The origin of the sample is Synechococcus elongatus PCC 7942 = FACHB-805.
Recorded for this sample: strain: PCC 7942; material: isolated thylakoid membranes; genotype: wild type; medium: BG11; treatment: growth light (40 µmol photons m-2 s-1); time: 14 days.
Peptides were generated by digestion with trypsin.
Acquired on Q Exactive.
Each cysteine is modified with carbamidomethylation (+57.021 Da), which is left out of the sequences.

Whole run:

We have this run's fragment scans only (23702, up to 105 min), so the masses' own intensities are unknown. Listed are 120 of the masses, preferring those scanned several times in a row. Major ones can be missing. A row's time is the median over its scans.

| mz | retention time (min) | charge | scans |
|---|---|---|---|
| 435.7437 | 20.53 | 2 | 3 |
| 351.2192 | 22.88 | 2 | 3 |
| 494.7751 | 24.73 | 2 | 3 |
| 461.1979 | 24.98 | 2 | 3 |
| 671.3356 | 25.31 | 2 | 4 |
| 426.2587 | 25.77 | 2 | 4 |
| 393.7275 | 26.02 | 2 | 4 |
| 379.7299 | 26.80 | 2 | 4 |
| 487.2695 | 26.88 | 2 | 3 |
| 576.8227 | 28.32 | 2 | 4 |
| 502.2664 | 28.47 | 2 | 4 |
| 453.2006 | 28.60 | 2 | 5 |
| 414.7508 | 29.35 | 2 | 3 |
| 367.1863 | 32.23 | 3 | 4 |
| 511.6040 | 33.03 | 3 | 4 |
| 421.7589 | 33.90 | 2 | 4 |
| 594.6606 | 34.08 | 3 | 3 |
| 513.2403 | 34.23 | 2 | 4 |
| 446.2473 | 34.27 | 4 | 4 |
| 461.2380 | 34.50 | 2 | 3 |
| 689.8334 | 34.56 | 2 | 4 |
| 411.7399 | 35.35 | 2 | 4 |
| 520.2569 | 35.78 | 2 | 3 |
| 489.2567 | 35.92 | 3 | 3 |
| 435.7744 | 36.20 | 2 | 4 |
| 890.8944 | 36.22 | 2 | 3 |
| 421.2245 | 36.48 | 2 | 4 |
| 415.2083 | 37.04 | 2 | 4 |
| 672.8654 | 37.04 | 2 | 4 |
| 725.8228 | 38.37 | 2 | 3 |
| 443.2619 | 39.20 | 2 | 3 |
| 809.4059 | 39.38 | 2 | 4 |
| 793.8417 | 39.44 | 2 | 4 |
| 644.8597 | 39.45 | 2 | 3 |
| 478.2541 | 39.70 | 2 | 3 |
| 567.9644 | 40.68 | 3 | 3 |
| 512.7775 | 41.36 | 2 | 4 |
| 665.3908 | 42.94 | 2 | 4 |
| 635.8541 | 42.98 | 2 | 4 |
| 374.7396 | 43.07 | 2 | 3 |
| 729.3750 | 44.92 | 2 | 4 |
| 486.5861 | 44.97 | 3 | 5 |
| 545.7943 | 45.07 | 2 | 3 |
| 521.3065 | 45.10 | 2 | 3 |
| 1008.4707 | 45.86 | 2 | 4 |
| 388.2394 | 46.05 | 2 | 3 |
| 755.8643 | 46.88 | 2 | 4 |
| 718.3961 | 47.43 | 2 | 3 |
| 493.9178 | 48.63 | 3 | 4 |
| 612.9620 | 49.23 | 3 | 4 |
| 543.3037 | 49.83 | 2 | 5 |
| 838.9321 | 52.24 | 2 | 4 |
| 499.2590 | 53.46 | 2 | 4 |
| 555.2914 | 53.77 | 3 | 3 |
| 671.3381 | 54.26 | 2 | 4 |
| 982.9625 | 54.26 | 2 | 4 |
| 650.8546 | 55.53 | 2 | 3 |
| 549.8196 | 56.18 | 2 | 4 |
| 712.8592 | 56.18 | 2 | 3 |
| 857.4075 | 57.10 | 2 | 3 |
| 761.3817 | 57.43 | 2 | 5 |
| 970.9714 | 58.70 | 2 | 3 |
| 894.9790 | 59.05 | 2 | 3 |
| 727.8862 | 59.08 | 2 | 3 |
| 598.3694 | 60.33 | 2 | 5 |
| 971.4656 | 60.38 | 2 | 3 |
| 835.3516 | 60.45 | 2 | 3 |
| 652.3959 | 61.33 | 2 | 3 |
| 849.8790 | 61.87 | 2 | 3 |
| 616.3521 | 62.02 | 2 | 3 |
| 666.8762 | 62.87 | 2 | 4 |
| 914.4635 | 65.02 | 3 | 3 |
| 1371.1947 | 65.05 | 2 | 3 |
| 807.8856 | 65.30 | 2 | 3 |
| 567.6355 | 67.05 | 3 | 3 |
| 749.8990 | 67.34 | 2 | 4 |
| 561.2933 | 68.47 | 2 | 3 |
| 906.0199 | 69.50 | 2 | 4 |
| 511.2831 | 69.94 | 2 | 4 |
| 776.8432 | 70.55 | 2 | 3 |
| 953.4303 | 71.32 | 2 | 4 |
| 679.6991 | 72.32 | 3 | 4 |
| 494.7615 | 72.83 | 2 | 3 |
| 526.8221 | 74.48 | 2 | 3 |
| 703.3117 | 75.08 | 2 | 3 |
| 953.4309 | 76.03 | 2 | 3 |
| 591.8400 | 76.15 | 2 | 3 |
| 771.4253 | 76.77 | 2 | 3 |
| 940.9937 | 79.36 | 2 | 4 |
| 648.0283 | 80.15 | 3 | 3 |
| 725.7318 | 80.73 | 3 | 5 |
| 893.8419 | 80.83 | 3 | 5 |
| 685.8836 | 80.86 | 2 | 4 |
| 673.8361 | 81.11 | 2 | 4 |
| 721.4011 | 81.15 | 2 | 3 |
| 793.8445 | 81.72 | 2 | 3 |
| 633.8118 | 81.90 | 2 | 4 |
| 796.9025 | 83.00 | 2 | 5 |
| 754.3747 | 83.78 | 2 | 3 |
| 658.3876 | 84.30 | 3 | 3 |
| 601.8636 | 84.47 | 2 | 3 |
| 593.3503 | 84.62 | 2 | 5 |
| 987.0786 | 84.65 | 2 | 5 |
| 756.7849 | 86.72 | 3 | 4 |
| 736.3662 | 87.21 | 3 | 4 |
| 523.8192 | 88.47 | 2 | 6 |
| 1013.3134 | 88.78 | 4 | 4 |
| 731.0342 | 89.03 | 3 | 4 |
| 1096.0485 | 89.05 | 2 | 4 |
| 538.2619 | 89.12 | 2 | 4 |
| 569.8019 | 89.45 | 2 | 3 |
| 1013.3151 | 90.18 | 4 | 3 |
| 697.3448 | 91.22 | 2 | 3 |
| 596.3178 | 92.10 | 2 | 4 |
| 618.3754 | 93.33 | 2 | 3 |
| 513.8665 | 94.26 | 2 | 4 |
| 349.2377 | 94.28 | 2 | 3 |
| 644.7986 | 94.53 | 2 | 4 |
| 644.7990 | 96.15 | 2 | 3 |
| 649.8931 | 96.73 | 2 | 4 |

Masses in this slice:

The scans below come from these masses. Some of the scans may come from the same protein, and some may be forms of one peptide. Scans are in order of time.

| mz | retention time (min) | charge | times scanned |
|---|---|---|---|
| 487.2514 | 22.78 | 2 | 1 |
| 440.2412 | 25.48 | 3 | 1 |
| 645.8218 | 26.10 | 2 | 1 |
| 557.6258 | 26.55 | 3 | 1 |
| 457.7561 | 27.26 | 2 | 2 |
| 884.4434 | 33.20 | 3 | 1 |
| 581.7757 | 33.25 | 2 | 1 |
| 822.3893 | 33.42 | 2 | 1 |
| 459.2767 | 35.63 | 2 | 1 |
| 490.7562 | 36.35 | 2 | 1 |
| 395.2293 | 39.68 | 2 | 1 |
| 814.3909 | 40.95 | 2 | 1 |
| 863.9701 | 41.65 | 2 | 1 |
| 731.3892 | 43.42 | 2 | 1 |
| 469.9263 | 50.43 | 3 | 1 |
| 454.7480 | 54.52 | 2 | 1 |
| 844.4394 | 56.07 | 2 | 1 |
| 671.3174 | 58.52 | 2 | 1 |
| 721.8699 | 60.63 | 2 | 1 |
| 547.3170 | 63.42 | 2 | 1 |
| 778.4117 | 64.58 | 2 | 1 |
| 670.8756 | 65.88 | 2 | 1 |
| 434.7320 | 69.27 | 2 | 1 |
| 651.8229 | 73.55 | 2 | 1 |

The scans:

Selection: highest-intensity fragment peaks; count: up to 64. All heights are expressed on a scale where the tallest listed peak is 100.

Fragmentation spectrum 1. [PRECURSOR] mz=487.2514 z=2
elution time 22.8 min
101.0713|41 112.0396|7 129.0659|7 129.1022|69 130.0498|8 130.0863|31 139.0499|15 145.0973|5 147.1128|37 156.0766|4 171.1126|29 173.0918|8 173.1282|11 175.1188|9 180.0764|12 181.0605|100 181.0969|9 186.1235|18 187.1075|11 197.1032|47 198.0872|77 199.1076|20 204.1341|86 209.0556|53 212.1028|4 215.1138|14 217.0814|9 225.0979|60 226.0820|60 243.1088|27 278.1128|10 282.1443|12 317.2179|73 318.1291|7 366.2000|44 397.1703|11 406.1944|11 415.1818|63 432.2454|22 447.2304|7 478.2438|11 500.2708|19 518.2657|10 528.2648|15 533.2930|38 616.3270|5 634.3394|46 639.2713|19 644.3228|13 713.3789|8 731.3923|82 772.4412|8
Assignment: QNPTTDLGK (99%)
Peaks accounted for: 101.07: a1; 129.10: y1-H2O; 130.09: y1-NH3; 147.11: y1; 171.11: int(LG); 181.10: int(PT-H2O); 186.12: y2-H2O; 187.11: y2-NH3; 199.11: int(PT); 204.13: y2; 212.10: int(NP); 215.11: a2; 217.08: int(TD); 225.10: b2-H2O; 226.08: b2-NH3; 243.11: b2; 317.22: y3; 318.13: int(TTD); 366.20: y7²⁺; 415.18: int(PTTD); 432.25: y4; 478.24: precursor-H2O²⁺; 528.26: int(PTTDL); 533.29: y5; 616.33: y6-H2O; 634.34: y6; 639.27: b6-H2O; 713.38: y7-H2O; 731.39: y7

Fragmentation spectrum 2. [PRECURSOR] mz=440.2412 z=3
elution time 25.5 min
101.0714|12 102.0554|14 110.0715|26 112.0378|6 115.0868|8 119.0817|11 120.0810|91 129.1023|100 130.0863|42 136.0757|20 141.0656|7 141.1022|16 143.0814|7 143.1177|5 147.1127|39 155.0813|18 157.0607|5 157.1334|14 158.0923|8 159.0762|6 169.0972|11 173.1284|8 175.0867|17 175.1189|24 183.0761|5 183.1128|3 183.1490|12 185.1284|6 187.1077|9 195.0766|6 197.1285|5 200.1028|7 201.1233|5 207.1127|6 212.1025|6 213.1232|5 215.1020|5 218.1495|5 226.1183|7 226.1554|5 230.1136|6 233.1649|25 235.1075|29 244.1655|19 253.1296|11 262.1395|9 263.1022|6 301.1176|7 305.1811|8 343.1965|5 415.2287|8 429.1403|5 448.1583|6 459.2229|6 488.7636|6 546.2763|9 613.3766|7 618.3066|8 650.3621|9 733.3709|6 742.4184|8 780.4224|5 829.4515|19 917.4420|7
Assignment: KVDFSENRPVK (95%)
Peaks accounted for: 102.06: immonium E; 120.08: immonium F; 129.10: y1-H2O; 130.09: y1-NH3; 147.11: y1; 343.20: b3; 415.23: y7²⁺; 488.76: y8²⁺; 546.28: y9²⁺; 613.38: y5; 742.42: y6; 829.45: y7

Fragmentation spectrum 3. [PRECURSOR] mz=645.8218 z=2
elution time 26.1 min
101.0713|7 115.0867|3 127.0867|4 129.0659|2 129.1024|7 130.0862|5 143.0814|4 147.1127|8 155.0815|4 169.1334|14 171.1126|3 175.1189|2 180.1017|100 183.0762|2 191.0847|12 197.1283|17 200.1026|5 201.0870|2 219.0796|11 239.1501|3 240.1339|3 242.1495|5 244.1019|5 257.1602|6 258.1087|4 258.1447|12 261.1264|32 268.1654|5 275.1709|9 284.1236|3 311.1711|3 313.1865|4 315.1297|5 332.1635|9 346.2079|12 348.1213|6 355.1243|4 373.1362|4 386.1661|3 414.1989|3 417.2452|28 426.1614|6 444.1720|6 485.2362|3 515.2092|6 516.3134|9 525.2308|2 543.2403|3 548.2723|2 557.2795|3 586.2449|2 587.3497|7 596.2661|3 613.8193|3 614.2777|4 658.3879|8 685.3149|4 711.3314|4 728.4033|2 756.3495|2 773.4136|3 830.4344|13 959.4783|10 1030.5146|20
Assignment: IM[Oxidation]AEGDAAVAAQK (99%)
Peaks accounted for: 101.07: immonium Q; 129.10: y1-H2O; 130.09: y1-NH3; 147.11: y1; 197.13: b2-CH4SO; 242.15: int(AAV); 257.16: y2-H2O; 258.11: int(AEG); 258.14: y2-NH3; 261.13: b2; 268.17: b3-CH4SO; 275.17: y2; 313.19: int(AAVA); 315.13: int(GDAA); 332.16: b3; 346.21: y3; 348.12: int(M[Oxidation]AE); 373.14: int(AEGD); 417.25: y4; 516.31: y5; 587.35: y6; 613.82: precursor-CH4SO²⁺; 658.39: y7; 711.33: b8-CH4SO; 773.41: y8; 830.43: y9; 959.48: y10; 1030.51: y11

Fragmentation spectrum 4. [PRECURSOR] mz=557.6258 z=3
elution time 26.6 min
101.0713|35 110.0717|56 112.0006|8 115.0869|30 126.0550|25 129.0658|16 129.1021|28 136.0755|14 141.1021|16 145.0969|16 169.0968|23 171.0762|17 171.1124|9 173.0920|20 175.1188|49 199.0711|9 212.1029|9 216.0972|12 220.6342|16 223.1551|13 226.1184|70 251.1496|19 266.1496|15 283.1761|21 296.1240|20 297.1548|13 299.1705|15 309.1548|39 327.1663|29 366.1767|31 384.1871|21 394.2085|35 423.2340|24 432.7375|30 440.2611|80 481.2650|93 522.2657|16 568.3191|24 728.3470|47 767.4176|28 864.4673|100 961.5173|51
Assignment: QSPAPQTPPAQQPPAR (99%)
Peaks accounted for: 101.07: a1; 141.10: int(PA-CO); 169.10: int(PA); 175.12: y1; 199.07: b2-NH3; 216.10: b2; 220.63: y4²⁺; 226.12: int(PQ); 266.15: int(PAP); 296.12: b3-NH3; 297.15: int(APQ); 309.15: int(PQT-H2O); 327.17: int(PQT); 366.18: b4-H2O; 384.19: b4; 394.21: int(PAPQ); 423.23: y4-NH3; 432.74: y8²⁺; 440.26: y4; 481.27: y9²⁺; 522.27: int(PPAQQ); 568.32: y5; 767.42: y7; 864.47: y8; 961.52: y9

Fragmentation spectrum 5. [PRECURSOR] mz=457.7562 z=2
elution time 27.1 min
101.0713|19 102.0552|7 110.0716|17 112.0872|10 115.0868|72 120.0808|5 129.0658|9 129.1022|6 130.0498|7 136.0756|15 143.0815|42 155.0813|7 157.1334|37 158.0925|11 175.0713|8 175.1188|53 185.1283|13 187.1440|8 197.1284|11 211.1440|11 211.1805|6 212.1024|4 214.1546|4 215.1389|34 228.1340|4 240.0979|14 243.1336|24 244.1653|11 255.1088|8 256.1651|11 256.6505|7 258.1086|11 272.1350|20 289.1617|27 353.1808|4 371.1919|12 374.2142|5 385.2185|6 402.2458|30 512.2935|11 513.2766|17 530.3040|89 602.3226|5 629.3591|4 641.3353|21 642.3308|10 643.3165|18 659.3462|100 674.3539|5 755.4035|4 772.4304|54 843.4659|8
Assignment: AALEQINR (99%)
Peaks accounted for: 101.07: immonium Q; 102.06: immonium E; 112.09: immonium R-NH3; 115.09: a2; 143.08: b2; 157.13: int(AL-CO); 158.09: y1-NH3; 175.12: y1; 185.13: int(AL); 215.14: int(LE-CO); 228.13: int(IN); 240.10: int(EQ-H2O); 243.13: int(LE); 256.17: b3; 258.11: int(EQ); 272.14: y2-NH3; 289.16: y2; 353.18: int(LEQ-H2O); 371.19: int(LEQ); 385.22: y3-NH3; 402.25: y3; 512.29: y4-H2O; 530.30: y4; 641.34: y5-H2O; 659.35: y5; 755.40: y6-NH3; 772.43: y6; 843.47: y7

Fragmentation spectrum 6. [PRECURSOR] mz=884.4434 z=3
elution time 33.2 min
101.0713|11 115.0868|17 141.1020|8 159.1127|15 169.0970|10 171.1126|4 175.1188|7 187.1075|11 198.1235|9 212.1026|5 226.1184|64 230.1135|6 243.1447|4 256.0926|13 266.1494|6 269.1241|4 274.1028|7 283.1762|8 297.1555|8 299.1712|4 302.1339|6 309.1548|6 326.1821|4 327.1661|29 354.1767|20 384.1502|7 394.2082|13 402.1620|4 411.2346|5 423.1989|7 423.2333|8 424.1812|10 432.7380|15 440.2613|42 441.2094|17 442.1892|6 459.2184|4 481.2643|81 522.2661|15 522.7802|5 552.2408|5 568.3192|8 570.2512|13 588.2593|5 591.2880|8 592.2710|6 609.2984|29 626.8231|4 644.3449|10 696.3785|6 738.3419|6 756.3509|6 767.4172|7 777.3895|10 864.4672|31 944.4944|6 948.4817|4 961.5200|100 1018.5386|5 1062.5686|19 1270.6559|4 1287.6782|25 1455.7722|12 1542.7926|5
Against scan 4, the neutral mass is about 980.45 Da heavier. Recurring here: that scan's y1, y4, y5, y7, y8, y8²⁺, y9 and y9²⁺.
Assignment: SVDGTQPAPQQSPAPQTPPAQQPPAR (99%)
Peaks accounted for: 101.07: immonium Q; 159.11: a2; 169.10: b2-H2O; 175.12: y1; 187.11: b2; 198.12: int(QP-CO); 212.10: int(TQ-H2O); 226.12: int(QP); 230.11: int(TQ); 256.09: int(DGT-H2O); 266.15: int(PAP); 274.10: int(DGT); 297.16: int(QPA); 302.13: b3; 309.15: int(TQP-H2O); 326.18: y3-NH3; 327.17: int(TQP); 354.18: int(PQQ); 394.21: int(QPAP); 402.16: int(DGTQ); 423.23: y4-NH3; 432.74: y8²⁺; 440.26: y4; 441.21: int(PQQS); 442.19: b5-H2O; 481.26: y9²⁺; 522.27: int(PAPQQ); 522.78: y10-H2O²⁺; 568.32: y5; 570.25: b6-H2O; 588.26: b6; 609.30: int(PAPQQS); 644.34: y12²⁺; 696.38: y6; 738.34: b8-H2O; 756.35: b8; 767.42: y7; 864.47: y8; 944.49: y9-NH3; 948.48: y18²⁺; 961.52: y9; 1062.57: y10; 1270.66: y12-NH3; 1287.68: y12; 1455.77: y14; 1542.79: y15

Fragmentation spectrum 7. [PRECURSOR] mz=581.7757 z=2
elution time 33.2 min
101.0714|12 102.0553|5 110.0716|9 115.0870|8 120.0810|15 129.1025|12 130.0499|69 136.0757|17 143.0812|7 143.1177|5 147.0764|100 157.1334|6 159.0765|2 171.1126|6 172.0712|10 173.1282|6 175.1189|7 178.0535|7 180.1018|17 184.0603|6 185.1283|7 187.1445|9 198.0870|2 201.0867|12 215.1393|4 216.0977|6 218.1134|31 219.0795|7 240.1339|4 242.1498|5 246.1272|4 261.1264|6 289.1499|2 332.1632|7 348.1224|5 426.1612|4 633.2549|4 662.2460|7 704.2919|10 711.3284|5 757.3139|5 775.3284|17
Relative to scan 3, this peptide measures about 128.09 Da lighter. Shared peaks include scan 3's b2 and b3. Moved by the same mass: scan 3's y2 to 147.08 (y1 here), y3 to 218.11 (y2 here), y4 to 289.15 (y3 here).
Assignment: IM[Oxidation]AEGDAAVAAQ (99%)
Peaks accounted for: 101.07: immonium Q; 102.06: immonium E; 115.09: int(AA-CO); 130.05: y1-NH3; 143.08: int(AA); 143.12: int(AV-CO); 147.08: y1; 171.11: int(AV); 201.09: y2-NH3; 218.11: y2; 219.08: int(M[Oxidation]A); 242.15: int(AAV); 261.13: b2; 289.15: y3; 332.16: b3; 348.12: int(M[Oxidation]AE); 633.25: b6; 704.29: b7; 711.33: b8-CH4SO; 757.31: b8-H2O; 775.33: b8

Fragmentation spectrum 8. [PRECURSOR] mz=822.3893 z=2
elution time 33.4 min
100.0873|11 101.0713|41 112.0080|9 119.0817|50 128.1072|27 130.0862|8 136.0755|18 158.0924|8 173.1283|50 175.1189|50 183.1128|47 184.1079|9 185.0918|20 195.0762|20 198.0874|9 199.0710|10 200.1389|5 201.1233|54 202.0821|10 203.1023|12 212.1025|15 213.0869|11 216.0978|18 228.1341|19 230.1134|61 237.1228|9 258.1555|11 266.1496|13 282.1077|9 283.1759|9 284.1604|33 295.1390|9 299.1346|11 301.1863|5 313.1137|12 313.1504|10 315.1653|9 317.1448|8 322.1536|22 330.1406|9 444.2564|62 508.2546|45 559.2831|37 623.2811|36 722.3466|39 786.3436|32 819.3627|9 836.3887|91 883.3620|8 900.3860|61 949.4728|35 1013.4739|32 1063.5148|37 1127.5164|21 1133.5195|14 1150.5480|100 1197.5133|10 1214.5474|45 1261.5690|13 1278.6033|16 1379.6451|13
Assignment: VTTQSNLNYDSVM[Oxidation]R (99%)
Peaks accounted for: 101.07: immonium Q; 136.08: immonium Y; 158.09: y1-NH3; 173.13: a2; 175.12: y1; 183.11: b2-H2O; 201.12: b2; 258.16: y2-CH4SO; 284.16: b3-H2O; 299.13: int(TQS-H2O); 315.17: int(SNL); 317.14: int(TQS); 322.15: y2; 330.14: int(QSN); 444.26: y4-CH4SO; 508.25: y4; 559.28: y5-CH4SO; 623.28: y5; 722.35: y6-CH4SO; 786.34: y6; 836.39: y7-CH4SO; 883.36: y7-NH3; 900.39: y7; 949.47: y8-CH4SO; 1013.47: y8; 1063.51: y9-CH4SO; 1127.52: y9; 1150.55: y10-CH4SO; 1197.51: y10-NH3; 1214.55: y10; 1278.60: y11-CH4SO; 1379.65: y12-CH4SO

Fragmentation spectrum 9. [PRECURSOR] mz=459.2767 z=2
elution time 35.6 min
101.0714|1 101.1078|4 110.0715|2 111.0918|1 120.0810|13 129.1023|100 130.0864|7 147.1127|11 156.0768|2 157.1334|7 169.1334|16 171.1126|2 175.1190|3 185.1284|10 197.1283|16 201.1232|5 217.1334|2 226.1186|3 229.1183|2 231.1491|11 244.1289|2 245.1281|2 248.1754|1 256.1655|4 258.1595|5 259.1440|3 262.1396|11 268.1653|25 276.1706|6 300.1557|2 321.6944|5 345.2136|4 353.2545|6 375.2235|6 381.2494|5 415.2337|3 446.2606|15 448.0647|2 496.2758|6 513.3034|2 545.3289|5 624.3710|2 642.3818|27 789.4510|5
Assignment: KFPVALDK (99%)
Peaks accounted for: 101.11: a1; 120.08: immonium F; 129.10: y1-H2O; 130.09: y1-NH3; 147.11: y1; 244.13: y2-H2O; 248.18: a2; 258.16: b2-H2O; 259.14: b2-NH3; 262.14: y2; 268.17: int(PVA); 276.17: b2; 300.16: int(ALD); 321.69: y6²⁺; 375.22: y3; 381.25: int(PVAL); 415.23: int(FPVA); 446.26: y4; 496.28: int(PVALD); 545.33: y5; 624.37: y6-H2O; 642.38: y6; 789.45: y7

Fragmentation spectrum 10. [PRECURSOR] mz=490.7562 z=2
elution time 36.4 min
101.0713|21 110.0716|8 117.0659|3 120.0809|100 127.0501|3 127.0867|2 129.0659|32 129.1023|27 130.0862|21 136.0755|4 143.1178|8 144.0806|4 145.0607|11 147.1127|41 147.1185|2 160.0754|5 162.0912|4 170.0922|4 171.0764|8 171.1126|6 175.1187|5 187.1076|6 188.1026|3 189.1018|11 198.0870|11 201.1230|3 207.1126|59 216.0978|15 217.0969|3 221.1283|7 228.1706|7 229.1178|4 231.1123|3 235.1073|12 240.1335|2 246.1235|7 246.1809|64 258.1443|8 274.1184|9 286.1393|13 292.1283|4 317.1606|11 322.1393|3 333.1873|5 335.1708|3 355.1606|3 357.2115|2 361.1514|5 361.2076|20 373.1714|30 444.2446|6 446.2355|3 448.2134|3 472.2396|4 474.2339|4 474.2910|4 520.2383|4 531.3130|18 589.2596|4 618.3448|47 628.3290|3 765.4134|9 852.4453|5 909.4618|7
Assignment: AGSFSGIDVK (99%)
Peaks accounted for: 101.07: a2; 117.07: int(GS-CO); 120.08: immonium F; 127.05: int(GS-H2O); 129.07: b2; 129.10: y1-H2O; 130.09: y1-NH3; 143.12: int(GI-CO); 145.06: int(GS); 147.11: y1; 171.11: int(GI); 188.10: a3; 198.09: b3-H2O; 201.12: int(ID-CO); 207.11: int(SF-CO); 216.10: b3; 217.10: int(SF-H2O); 228.17: y2-H2O; 229.12: int(ID); 235.11: int(SF); 240.13: int(SGI-H2O); 246.18: y2; 258.14: int(SGI); 274.12: int(GSF-H2O); 286.14: int(GID); 292.13: int(GSF); 322.14: int(SFS); 361.21: y3; 373.17: int(SGID); 446.24: y9-H2O²⁺; 474.29: y4; 531.31: y5; 618.34: y6; 765.41: y7; 852.45: y8; 909.46: y9

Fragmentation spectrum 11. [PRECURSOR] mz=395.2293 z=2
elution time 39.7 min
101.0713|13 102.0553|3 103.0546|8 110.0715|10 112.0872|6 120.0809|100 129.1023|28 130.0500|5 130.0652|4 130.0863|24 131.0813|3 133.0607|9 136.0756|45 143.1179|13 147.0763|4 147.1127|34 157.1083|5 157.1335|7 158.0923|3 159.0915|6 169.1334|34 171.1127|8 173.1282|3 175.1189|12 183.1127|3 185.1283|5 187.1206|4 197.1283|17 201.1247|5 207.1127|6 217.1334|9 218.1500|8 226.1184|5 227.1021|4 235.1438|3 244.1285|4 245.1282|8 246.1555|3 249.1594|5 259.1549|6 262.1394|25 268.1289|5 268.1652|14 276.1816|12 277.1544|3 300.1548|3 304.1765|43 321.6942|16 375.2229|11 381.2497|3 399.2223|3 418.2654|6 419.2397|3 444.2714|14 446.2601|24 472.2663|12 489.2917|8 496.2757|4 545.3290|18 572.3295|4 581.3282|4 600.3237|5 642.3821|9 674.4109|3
Against scan 9, this peptide measures about 128.09 Da lighter. Shared peaks include scan 9's y1, y2, y3, y4, y5, y6 and y6²⁺.
Assignment: FPVALDK (99%)
Peaks accounted for: 120.08: immonium F; 129.10: y1-H2O; 130.09: y1-NH3; 147.11: y1; 217.13: a2; 244.13: y2-H2O; 245.13: b2; 262.14: y2; 268.17: int(PVA); 300.15: int(ALD); 321.69: y6²⁺; 375.22: y3; 381.25: int(PVAL); 399.22: int(VALD); 446.26: y4; 496.28: int(PVALD); 545.33: y5; 642.38: y6

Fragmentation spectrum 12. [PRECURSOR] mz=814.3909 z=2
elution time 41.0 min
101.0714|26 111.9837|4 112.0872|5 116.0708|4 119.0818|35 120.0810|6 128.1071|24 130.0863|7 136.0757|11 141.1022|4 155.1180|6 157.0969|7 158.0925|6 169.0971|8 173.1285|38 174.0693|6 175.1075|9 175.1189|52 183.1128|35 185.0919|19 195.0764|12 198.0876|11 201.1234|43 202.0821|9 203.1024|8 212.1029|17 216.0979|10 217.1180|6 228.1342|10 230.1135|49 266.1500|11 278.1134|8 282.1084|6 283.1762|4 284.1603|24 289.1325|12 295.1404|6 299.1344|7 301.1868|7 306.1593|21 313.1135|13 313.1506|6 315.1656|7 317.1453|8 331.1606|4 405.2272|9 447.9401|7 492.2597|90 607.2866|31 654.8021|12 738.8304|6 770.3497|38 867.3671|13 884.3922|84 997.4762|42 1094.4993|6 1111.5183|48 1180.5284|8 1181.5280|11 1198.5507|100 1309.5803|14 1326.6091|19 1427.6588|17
Relative to scan 8, the neutral mass is about 16.00 Da lighter. Shared peaks include scan 8's b2 and y1. Shifted by that mass: that scan's y2 to 306.16, y4 to 492.26, y5 to 607.29, y6 to 770.35, y7 to 884.39.
Assignment: VTTQSNLNYDSVMR (99%)
Peaks accounted for: 101.07: immonium Q; 112.09: immonium R-NH3; 136.08: immonium Y; 158.09: y1-NH3; 173.13: a2; 175.11: int(TT-CO); 175.12: y1; 183.11: b2-H2O; 185.09: int(TT-H2O); 198.09: int(QS-H2O); 201.12: b2; 202.08: int(SN); 203.10: int(TT); 212.10: int(TQ-H2O); 216.10: int(QS); 228.13: int(NL); 230.11: int(TQ); 278.11: int(NY); 284.16: b3-H2O; 289.13: y2-NH3; 299.13: int(TQS-H2O); 306.16: y2; 313.15: int(TTQ-H2O); 315.17: int(SNL); 317.15: int(TQS); 331.16: int(TTQ); 405.23: y3; 492.26: y4; 607.29: y5; 654.80: y11-H2O²⁺; 770.35: y6; 867.37: y7-NH3; 884.39: y7; 997.48: y8; 1094.50: y9-NH3; 1111.52: y9; 1181.53: y10-NH3; 1198.55: y10; 1309.58: y11-NH3; 1326.61: y11; 1427.66: y12

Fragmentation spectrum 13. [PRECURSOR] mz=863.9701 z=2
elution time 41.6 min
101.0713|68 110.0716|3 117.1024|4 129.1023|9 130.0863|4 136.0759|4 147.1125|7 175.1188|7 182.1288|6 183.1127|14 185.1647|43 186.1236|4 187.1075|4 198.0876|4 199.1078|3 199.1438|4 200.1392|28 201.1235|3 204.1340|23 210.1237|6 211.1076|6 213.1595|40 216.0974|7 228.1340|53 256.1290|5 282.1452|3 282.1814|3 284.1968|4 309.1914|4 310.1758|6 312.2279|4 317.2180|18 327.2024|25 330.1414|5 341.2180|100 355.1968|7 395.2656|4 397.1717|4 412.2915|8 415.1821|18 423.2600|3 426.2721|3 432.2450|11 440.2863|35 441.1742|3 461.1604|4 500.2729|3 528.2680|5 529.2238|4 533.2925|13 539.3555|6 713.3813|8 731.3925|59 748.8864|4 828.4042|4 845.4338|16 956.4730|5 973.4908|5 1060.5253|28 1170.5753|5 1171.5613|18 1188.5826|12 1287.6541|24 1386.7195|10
Relative to scan 1, the neutral mass is about 753.44 Da heavier. Shared peaks include scan 1's y1, y2, y3, y4, y5 and y7.
Assignment: LVQVVQSQNPTTDLGK (99%)
Peaks accounted for: 101.07: immonium Q; 129.10: y1-H2O; 130.09: y1-NH3; 147.11: y1; 185.16: a2; 186.12: y2-H2O; 187.11: y2-NH3; 198.09: int(QS-H2O); 199.11: int(PT); 199.14: int(VV); 200.14: int(VQ-CO); 204.13: y2; 213.16: b2; 216.10: int(QS); 228.13: int(VQ); 317.22: y3; 327.20: int(VQV); 330.14: int(SQN); 341.22: b3; 412.29: a4; 415.18: int(PTTD); 423.26: b4-NH3; 426.27: int(VQVV); 432.25: y4; 440.29: b4; 528.27: int(PTTDL); 533.29: y5; 539.36: b5; 713.38: y7-H2O; 731.39: y7; 748.89: y14-H2O²⁺; 828.40: y8-NH3; 845.43: y8; 956.47: y9-NH3; 973.49: y9; 1060.53: y10; 1170.58: y11-H2O; 1171.56: y11-NH3; 1188.58: y11; 1287.65: y12; 1386.72: y13

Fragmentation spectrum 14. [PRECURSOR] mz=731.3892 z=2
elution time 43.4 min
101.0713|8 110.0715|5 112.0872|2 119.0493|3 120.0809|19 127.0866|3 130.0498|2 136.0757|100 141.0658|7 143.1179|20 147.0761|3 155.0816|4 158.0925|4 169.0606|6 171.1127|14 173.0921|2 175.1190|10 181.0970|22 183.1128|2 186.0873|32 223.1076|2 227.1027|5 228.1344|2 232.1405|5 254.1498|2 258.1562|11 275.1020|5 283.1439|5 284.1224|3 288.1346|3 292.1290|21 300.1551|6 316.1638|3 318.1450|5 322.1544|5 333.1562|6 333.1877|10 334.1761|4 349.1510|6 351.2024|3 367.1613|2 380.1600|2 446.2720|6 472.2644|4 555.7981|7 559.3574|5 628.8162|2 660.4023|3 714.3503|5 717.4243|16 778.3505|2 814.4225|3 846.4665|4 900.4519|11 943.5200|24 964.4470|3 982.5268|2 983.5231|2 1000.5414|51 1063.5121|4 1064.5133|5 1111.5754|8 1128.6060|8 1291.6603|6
Assignment: AVYQGPEGTIITGR (99%)
Peaks accounted for: 101.07: immonium Q; 112.09: immonium R-NH3; 127.09: int(GP-CO); 136.08: immonium Y; 143.12: a2; 155.08: int(GP); 158.09: y1-NH3; 171.11: b2; 175.12: y1; 186.09: int(QG); 227.10: int(PE); 232.14: y2; 284.12: int(GPE); 292.13: int(YQ); 316.16: b3-H2O; 333.19: y3; 334.18: b3; 349.15: int(YQG); 446.27: y4; 472.26: y9²⁺; 555.80: y11-H2O²⁺; 559.36: y5; 660.40: y6; 717.42: y7; 846.47: y8; 943.52: y9; 982.53: y10-H2O; 983.52: y10-NH3; 1000.54: y10; 1111.58: b11-H2O; 1128.61: y11; 1291.66: y12

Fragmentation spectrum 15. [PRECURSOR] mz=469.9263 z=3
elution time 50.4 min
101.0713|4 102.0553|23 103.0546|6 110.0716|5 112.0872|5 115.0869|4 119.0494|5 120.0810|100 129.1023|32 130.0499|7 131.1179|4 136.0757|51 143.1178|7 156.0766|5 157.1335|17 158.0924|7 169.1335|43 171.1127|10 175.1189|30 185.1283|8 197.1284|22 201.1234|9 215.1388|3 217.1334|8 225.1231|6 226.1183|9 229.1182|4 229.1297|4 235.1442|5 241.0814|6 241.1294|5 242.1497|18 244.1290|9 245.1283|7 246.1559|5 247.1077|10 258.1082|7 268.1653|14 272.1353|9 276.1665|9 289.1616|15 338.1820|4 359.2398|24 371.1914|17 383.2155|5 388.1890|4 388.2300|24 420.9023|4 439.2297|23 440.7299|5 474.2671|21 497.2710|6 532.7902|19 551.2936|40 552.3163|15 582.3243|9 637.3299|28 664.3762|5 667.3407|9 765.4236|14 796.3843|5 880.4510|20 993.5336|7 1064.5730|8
Against scan 11, the neutral mass is about 618.31 Da heavier. Shared peaks include scan 11's b2. Moved by the same mass: scan 11's y1 to 765.42 (y6 here), y2 to 880.45 (y7 here), y3 to 993.53 (y8 here), y4 to 1064.57 (y9 here).
Assignment: FPVALDKYDLAR (99%)
Peaks accounted for: 112.09: immonium R-NH3; 120.08: immonium F; 136.08: immonium Y; 143.12: int(VA-CO); 157.13: int(AL-CO); 158.09: y1-NH3; 169.13: int(PV-CO); 171.11: int(VA); 175.12: y1; 185.13: int(AL); 197.13: int(PV); 201.12: int(LD-CO); 217.13: a2; 229.12: int(LD); 229.13: y2-NH3; 244.13: int(DK); 245.13: b2; 246.16: y2; 268.17: int(PVA); 359.24: y3; 383.22: y6²⁺; 420.90: y11³⁺; 440.73: y7²⁺; 474.27: y4; 497.27: y8²⁺; 532.79: y9²⁺; 582.32: y10²⁺; 637.33: y5; 765.42: y6; 880.45: y7; 993.53: y8; 1064.57: y9

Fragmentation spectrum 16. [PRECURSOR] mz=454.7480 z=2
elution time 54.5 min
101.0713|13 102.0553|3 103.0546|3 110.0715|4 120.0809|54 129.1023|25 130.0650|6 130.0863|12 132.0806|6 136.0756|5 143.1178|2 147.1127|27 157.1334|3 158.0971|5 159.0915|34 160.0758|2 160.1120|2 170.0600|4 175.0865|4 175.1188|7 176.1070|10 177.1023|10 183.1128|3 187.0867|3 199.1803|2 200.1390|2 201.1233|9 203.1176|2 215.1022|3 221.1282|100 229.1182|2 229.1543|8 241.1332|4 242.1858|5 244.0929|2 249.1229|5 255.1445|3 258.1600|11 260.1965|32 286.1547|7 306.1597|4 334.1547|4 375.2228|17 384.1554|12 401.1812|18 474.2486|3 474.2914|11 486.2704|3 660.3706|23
Assignment: TFWVDLK (99%)
Peaks accounted for: 120.08: immonium F; 129.10: y1-H2O; 130.09: y1-NH3; 147.11: y1; 159.09: immonium W; 201.12: int(DL-CO); 215.10: int(VD); 221.13: a2; 229.12: int(DL); 242.19: y2-H2O; 249.12: b2; 258.16: int(WV-CO); 260.20: y2; 286.15: int(WV); 306.16: int(FW-CO); 334.15: int(FW); 375.22: y3; 401.18: int(WVD); 474.29: y4; 660.37: y5

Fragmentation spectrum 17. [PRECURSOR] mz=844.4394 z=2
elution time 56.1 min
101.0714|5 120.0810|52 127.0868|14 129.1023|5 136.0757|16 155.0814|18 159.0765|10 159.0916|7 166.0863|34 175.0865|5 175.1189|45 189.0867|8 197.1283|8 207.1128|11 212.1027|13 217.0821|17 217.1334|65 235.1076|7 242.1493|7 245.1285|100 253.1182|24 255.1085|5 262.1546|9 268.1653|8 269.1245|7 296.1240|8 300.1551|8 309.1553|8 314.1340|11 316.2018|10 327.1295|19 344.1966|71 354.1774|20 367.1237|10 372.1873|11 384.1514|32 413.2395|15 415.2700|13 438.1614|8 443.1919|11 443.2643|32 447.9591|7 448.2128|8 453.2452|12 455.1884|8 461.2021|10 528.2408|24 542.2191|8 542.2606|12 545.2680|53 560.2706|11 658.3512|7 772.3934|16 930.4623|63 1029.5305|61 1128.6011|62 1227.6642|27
Assignment: SEPFVVVSANIPGTDR (99%)
Peaks accounted for: 120.08: immonium F; 127.09: int(PG-CO); 155.08: int(PG); 159.08: int(SA); 175.12: y1; 189.09: a2; 217.08: b2; 217.13: int(PF-CO); 245.13: int(PF); 268.17: int(IPG); 296.12: b3-H2O; 314.13: b3; 344.20: int(PFV); 372.19: int(VSAN); 443.19: b4-H2O; 443.26: int(PFVV); 448.21: y4; 461.20: b4; 528.24: y5-NH3; 542.26: b5-H2O; 545.27: y5; 560.27: b5; 658.35: y6; 772.39: y7; 930.46: y9; 1029.53: y10; 1128.60: y11; 1227.66: y12

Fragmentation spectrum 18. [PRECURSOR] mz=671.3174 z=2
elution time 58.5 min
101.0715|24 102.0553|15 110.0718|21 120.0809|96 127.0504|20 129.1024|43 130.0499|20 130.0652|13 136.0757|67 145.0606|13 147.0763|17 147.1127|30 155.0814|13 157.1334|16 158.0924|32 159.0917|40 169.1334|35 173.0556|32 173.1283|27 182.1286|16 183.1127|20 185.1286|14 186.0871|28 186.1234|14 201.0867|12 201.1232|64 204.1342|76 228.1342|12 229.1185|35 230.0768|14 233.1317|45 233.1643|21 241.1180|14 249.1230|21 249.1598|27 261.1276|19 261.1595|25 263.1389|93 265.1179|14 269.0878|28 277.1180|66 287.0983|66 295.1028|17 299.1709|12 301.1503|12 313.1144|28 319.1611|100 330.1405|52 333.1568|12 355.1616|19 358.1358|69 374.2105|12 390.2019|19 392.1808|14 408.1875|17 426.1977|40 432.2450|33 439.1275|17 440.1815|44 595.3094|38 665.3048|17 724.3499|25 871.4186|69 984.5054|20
Assignment: GDNAIFEYIDGK (99%)
Peaks accounted for: 102.06: immonium E; 120.08: immonium F; 129.10: y1-H2O; 136.08: immonium Y; 145.06: a2; 147.11: y1; 173.06: b2; 186.12: y2-H2O; 204.13: y2; 269.09: b3-H2O; 287.10: b3; 299.17: int(NAI); 301.15: y3-H2O; 319.16: y3; 330.14: a4; 358.14: b4; 390.20: int(IFE); 392.18: int(YID); 432.25: y4; 440.18: int(FEY); 595.31: y5; 724.35: y6; 871.42: y7; 984.51: y8

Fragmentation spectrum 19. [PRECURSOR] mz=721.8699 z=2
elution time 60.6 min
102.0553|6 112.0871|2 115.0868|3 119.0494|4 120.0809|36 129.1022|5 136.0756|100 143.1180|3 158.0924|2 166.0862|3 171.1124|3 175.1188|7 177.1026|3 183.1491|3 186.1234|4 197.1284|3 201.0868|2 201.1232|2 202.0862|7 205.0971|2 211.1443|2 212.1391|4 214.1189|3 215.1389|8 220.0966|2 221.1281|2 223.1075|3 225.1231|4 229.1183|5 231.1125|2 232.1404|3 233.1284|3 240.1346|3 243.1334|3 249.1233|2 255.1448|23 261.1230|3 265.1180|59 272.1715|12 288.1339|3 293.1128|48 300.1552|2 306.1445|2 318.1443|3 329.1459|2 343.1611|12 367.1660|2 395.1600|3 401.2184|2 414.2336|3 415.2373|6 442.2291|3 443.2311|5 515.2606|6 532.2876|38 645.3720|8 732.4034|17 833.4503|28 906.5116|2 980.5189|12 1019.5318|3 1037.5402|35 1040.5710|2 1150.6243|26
Assignment: YELGFTSLPYPR (99%)
Peaks accounted for: 102.06: immonium E; 112.09: immonium R-NH3; 120.08: immonium F; 136.08: immonium Y; 143.12: int(LG-CO); 158.09: y1-NH3; 171.11: int(LG); 175.12: y1; 177.10: int(GF-CO); 183.15: int(LP-CO); 201.12: int(SL); 205.10: int(GF); 211.14: int(LP); 215.14: int(EL-CO); 221.13: int(FT-CO); 225.12: int(EL-H2O); 231.11: int(FT-H2O); 233.13: int(PY-CO); 243.13: int(EL); 249.12: int(FT); 255.14: y2-NH3; 261.12: int(PY); 265.12: a2; 272.17: y2; 288.13: int(GFT-H2O); 293.11: b2; 300.16: int(ELG); 306.14: int(GFT); 515.26: y4-NH3; 532.29: y4; 645.37: y5; 732.40: y6; 833.45: y7; 980.52: y8; 1019.53: y9-H2O; 1037.54: y9; 1150.62: y10

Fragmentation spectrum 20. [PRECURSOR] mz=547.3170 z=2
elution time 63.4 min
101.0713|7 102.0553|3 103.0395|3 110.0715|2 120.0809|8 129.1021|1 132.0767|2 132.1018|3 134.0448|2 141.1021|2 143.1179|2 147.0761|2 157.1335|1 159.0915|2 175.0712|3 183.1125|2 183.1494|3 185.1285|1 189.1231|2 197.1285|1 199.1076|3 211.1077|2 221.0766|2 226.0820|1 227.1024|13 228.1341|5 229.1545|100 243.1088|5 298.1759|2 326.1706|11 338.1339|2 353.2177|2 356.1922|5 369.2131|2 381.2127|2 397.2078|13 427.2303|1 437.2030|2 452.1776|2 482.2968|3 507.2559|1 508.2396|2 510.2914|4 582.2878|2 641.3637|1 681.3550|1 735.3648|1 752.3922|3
Assignment: LNQPEVAIPL (99%)
Peaks accounted for: 101.07: immonium Q; 102.06: immonium E; 132.10: y1; 157.13: int(AI-CO); 185.13: int(AI); 199.11: int(PE-CO); 211.11: b2-NH3; 227.10: int(PE); 228.13: b2; 229.15: y2; 243.11: int(NQ); 326.17: int(PEV); 356.19: b3; 397.21: int(PEVA); 510.29: int(PEVAI); 582.29: b5; 681.36: b6; 735.36: b7-NH3; 752.39: b7

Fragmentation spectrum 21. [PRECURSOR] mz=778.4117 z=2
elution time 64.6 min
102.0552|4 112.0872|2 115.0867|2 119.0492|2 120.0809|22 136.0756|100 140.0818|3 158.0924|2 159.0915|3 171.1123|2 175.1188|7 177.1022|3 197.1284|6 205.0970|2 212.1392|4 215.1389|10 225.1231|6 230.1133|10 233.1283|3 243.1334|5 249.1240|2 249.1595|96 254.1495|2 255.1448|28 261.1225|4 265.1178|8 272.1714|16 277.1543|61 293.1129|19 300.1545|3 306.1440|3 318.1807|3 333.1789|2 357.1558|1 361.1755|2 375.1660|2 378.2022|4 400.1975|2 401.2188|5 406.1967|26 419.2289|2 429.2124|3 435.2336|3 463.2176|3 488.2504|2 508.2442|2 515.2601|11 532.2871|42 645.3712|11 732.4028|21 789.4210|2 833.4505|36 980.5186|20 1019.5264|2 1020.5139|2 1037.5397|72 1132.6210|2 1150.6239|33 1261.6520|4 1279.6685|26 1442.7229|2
Compared with scan 19, this peptide measures about 113.08 Da heavier. Recurring here: scan 19's y2, y4, y5, y6, y7, y8, y9 and y10. Shifted by that mass: that scan's b2 to 406.20 (b3 here).
Assignment: LYELGFTSLPYPR (99%)
Peaks accounted for: 102.06: immonium E; 112.09: immonium R-NH3; 120.08: immonium F; 136.08: immonium Y; 158.09: y1-NH3; 171.11: int(LG); 175.12: y1; 177.10: int(GF-CO); 205.10: int(GF); 215.14: int(EL-CO); 225.12: int(EL-H2O); 233.13: int(PY-CO); 243.13: int(EL); 249.12: int(FT); 249.16: a2; 255.14: y2-NH3; 261.12: int(PY); 265.12: int(YE-CO); 272.17: y2; 277.15: b2; 293.11: int(YE); 300.15: int(ELG); 306.14: int(GFT); 318.18: int(LGF); 378.20: a3; 406.20: b3; 419.23: int(LGFT); 435.23: y3; 463.22: int(YELG); 515.26: y4-NH3; 532.29: y4; 645.37: y5; 732.40: y6; 833.45: y7; 980.52: y8; 1019.53: y9-H2O; 1020.51: y9-NH3; 1037.54: y9; 1132.62: y10-H2O; 1150.62: y10; 1261.65: y11-H2O; 1279.67: y11; 1442.72: y12

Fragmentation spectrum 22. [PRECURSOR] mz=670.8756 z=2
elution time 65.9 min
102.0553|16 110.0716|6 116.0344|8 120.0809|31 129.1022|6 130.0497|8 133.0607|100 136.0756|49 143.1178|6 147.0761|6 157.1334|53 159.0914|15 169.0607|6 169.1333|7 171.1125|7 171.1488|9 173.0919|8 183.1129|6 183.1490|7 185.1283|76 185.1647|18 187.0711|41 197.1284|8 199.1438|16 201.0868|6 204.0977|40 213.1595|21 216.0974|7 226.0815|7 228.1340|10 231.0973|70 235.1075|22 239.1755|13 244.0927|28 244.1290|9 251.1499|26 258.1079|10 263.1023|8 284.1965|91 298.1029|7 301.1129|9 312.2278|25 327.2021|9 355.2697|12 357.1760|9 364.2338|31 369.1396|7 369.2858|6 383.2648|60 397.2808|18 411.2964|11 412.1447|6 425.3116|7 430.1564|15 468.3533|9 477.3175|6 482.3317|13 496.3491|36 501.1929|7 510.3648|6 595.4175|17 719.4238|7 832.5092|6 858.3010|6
Assignment: none found

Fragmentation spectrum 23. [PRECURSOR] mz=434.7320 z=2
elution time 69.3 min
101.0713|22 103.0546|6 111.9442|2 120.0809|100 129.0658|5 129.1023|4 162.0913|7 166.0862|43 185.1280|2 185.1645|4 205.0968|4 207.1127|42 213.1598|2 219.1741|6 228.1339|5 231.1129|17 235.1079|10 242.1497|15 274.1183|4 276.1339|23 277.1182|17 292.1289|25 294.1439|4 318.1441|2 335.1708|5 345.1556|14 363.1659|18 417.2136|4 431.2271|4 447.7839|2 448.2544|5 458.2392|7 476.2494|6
Assignment: SFGALVQF (99%)
Peaks accounted for: 101.07: immonium Q; 120.08: immonium F; 129.07: int(GA); 166.09: y1; 185.13: int(AL); 185.16: int(LV-CO); 205.10: int(FG); 207.11: a2; 213.16: int(LV); 228.13: int(VQ); 235.11: b2; 242.15: int(GAL); 274.12: b3-H2O; 276.13: y2-H2O; 277.12: y2-NH3; 292.13: b3; 294.14: y2; 335.17: a4; 345.16: b4-H2O; 363.17: b4; 448.25: a5; 458.24: b5-H2O; 476.25: b5

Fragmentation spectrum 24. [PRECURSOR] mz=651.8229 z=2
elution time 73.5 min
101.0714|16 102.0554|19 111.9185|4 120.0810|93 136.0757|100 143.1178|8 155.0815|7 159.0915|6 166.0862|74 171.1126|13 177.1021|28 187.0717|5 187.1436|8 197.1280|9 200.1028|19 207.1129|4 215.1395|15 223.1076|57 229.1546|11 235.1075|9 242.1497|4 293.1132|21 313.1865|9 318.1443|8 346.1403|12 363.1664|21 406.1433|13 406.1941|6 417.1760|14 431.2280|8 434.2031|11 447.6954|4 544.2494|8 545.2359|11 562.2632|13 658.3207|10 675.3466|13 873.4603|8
Assignment: QAYAQLYELGF (99%)
Peaks accounted for: 101.07: a1; 102.06: immonium E; 120.08: immonium F; 136.08: immonium Y; 143.12: int(LG-CO); 166.09: y1; 171.11: int(LG); 200.10: b2; 207.11: int(AY-CO); 223.11: y2; 235.11: int(AY); 242.15: int(QL); 293.11: int(YE); 313.19: int(AQL); 346.14: b3-NH3; 363.17: b3; 406.19: int(LYE); 417.18: b4-NH3; 434.20: b4; 544.25: b5-H2O; 545.24: b5-NH3; 562.26: b5; 658.32: b6-NH3; 675.35: b6

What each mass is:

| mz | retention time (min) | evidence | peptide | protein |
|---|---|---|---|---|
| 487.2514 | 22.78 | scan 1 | QNPTTDLGK | Uncharacterized protein SEE0036 (Q8KPQ8) |
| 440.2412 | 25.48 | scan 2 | KVDFSENRPVK | Penicillin V acylase. Cysteine peptidase. MEROPS family C59 (Q31L89) |
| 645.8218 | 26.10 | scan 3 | IM[Oxidation]AEGDAAVAAQK | Uncharacterized protein SEE0036 (Q8KPQ8) |
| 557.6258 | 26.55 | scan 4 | QSPAPQTPPAQQPPAR | Uncharacterized protein SEE0036 (Q8KPQ8) |
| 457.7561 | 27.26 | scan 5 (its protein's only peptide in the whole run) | AALEQINR | psbY (rests on one peptide) |
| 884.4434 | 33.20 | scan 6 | SVDGTQPAPQQSPAPQTPPAQQPPAR | Uncharacterized protein SEE0036 (Q8KPQ8) |
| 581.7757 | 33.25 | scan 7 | IM[Oxidation]AEGDAAVAAQ | Uncharacterized protein SEE0036 (Q8KPQ8) |
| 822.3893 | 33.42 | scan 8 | VTTQSNLNYDSVM[Oxidation]R | Uncharacterized protein SEE0036 (Q8KPQ8) |
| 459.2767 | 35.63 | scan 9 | KFPVALDK | Uncharacterized protein SEE0036 (Q8KPQ8) |
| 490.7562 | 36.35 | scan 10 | AGSFSGIDVK | Uncharacterized protein SEE0036 (Q8KPQ8) |
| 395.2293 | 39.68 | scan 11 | FPVALDK | Uncharacterized protein SEE0036 (Q8KPQ8) |
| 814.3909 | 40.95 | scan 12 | VTTQSNLNYDSVMR | Uncharacterized protein SEE0036 (Q8KPQ8) |
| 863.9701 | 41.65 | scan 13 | LVQVVQSQNPTTDLGK | Uncharacterized protein SEE0036 (Q8KPQ8) |
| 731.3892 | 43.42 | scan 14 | AVYQGPEGTIITGR | Penicillin V acylase. Cysteine peptidase. MEROPS family C59 (Q31L89) |
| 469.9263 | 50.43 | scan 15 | FPVALDKYDLAR | Uncharacterized protein SEE0036 (Q8KPQ8) |
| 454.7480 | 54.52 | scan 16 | TFWVDLK | Penicillin V acylase. Cysteine peptidase. MEROPS family C59 (Q31L89) |
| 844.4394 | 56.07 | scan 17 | SEPFVVVSANIPGTDR | Penicillin V acylase. Cysteine peptidase. MEROPS family C59 (Q31L89) |
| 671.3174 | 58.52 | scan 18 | GDNAIFEYIDGK | Penicillin V acylase. Cysteine peptidase. MEROPS family C59 (Q31L89) |
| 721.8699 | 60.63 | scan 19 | YELGFTSLPYPR | Uncharacterized protein SEE0036 (Q8KPQ8) |
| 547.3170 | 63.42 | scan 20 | LNQPEVAIPL | Uncharacterized protein SEE0036 (Q8KPQ8) |
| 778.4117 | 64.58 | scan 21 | LYELGFTSLPYPR | Uncharacterized protein SEE0036 (Q8KPQ8) |
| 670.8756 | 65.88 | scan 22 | no label | - |
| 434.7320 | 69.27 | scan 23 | SFGALVQF | Uncharacterized protein SEE0036 (Q8KPQ8) |
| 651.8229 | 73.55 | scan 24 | QAYAQLYELGF | Uncharacterized protein SEE0036 (Q8KPQ8) |

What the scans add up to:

- Scans 1, 3, 4, 6, 7, 8, 9, 10, 11, 12, 13, 15, 19, 20, 21, 23 and 24: 16 peptides of Uncharacterized protein SEE0036 (SEE0036, Q8KPQ8). These scans cover residues 87-125, 127-134, 139-148 and 178-247 of its 247 residues.
- Scans 2, 14, 16, 17 and 18: 5 peptides of Penicillin V acylase. Cysteine peptidase. MEROPS family C59 (Synpcc7942_2150, Q31L89). These scans cover residues 28-41, 145-160, 173-184 and 301-318 of its 347 residues.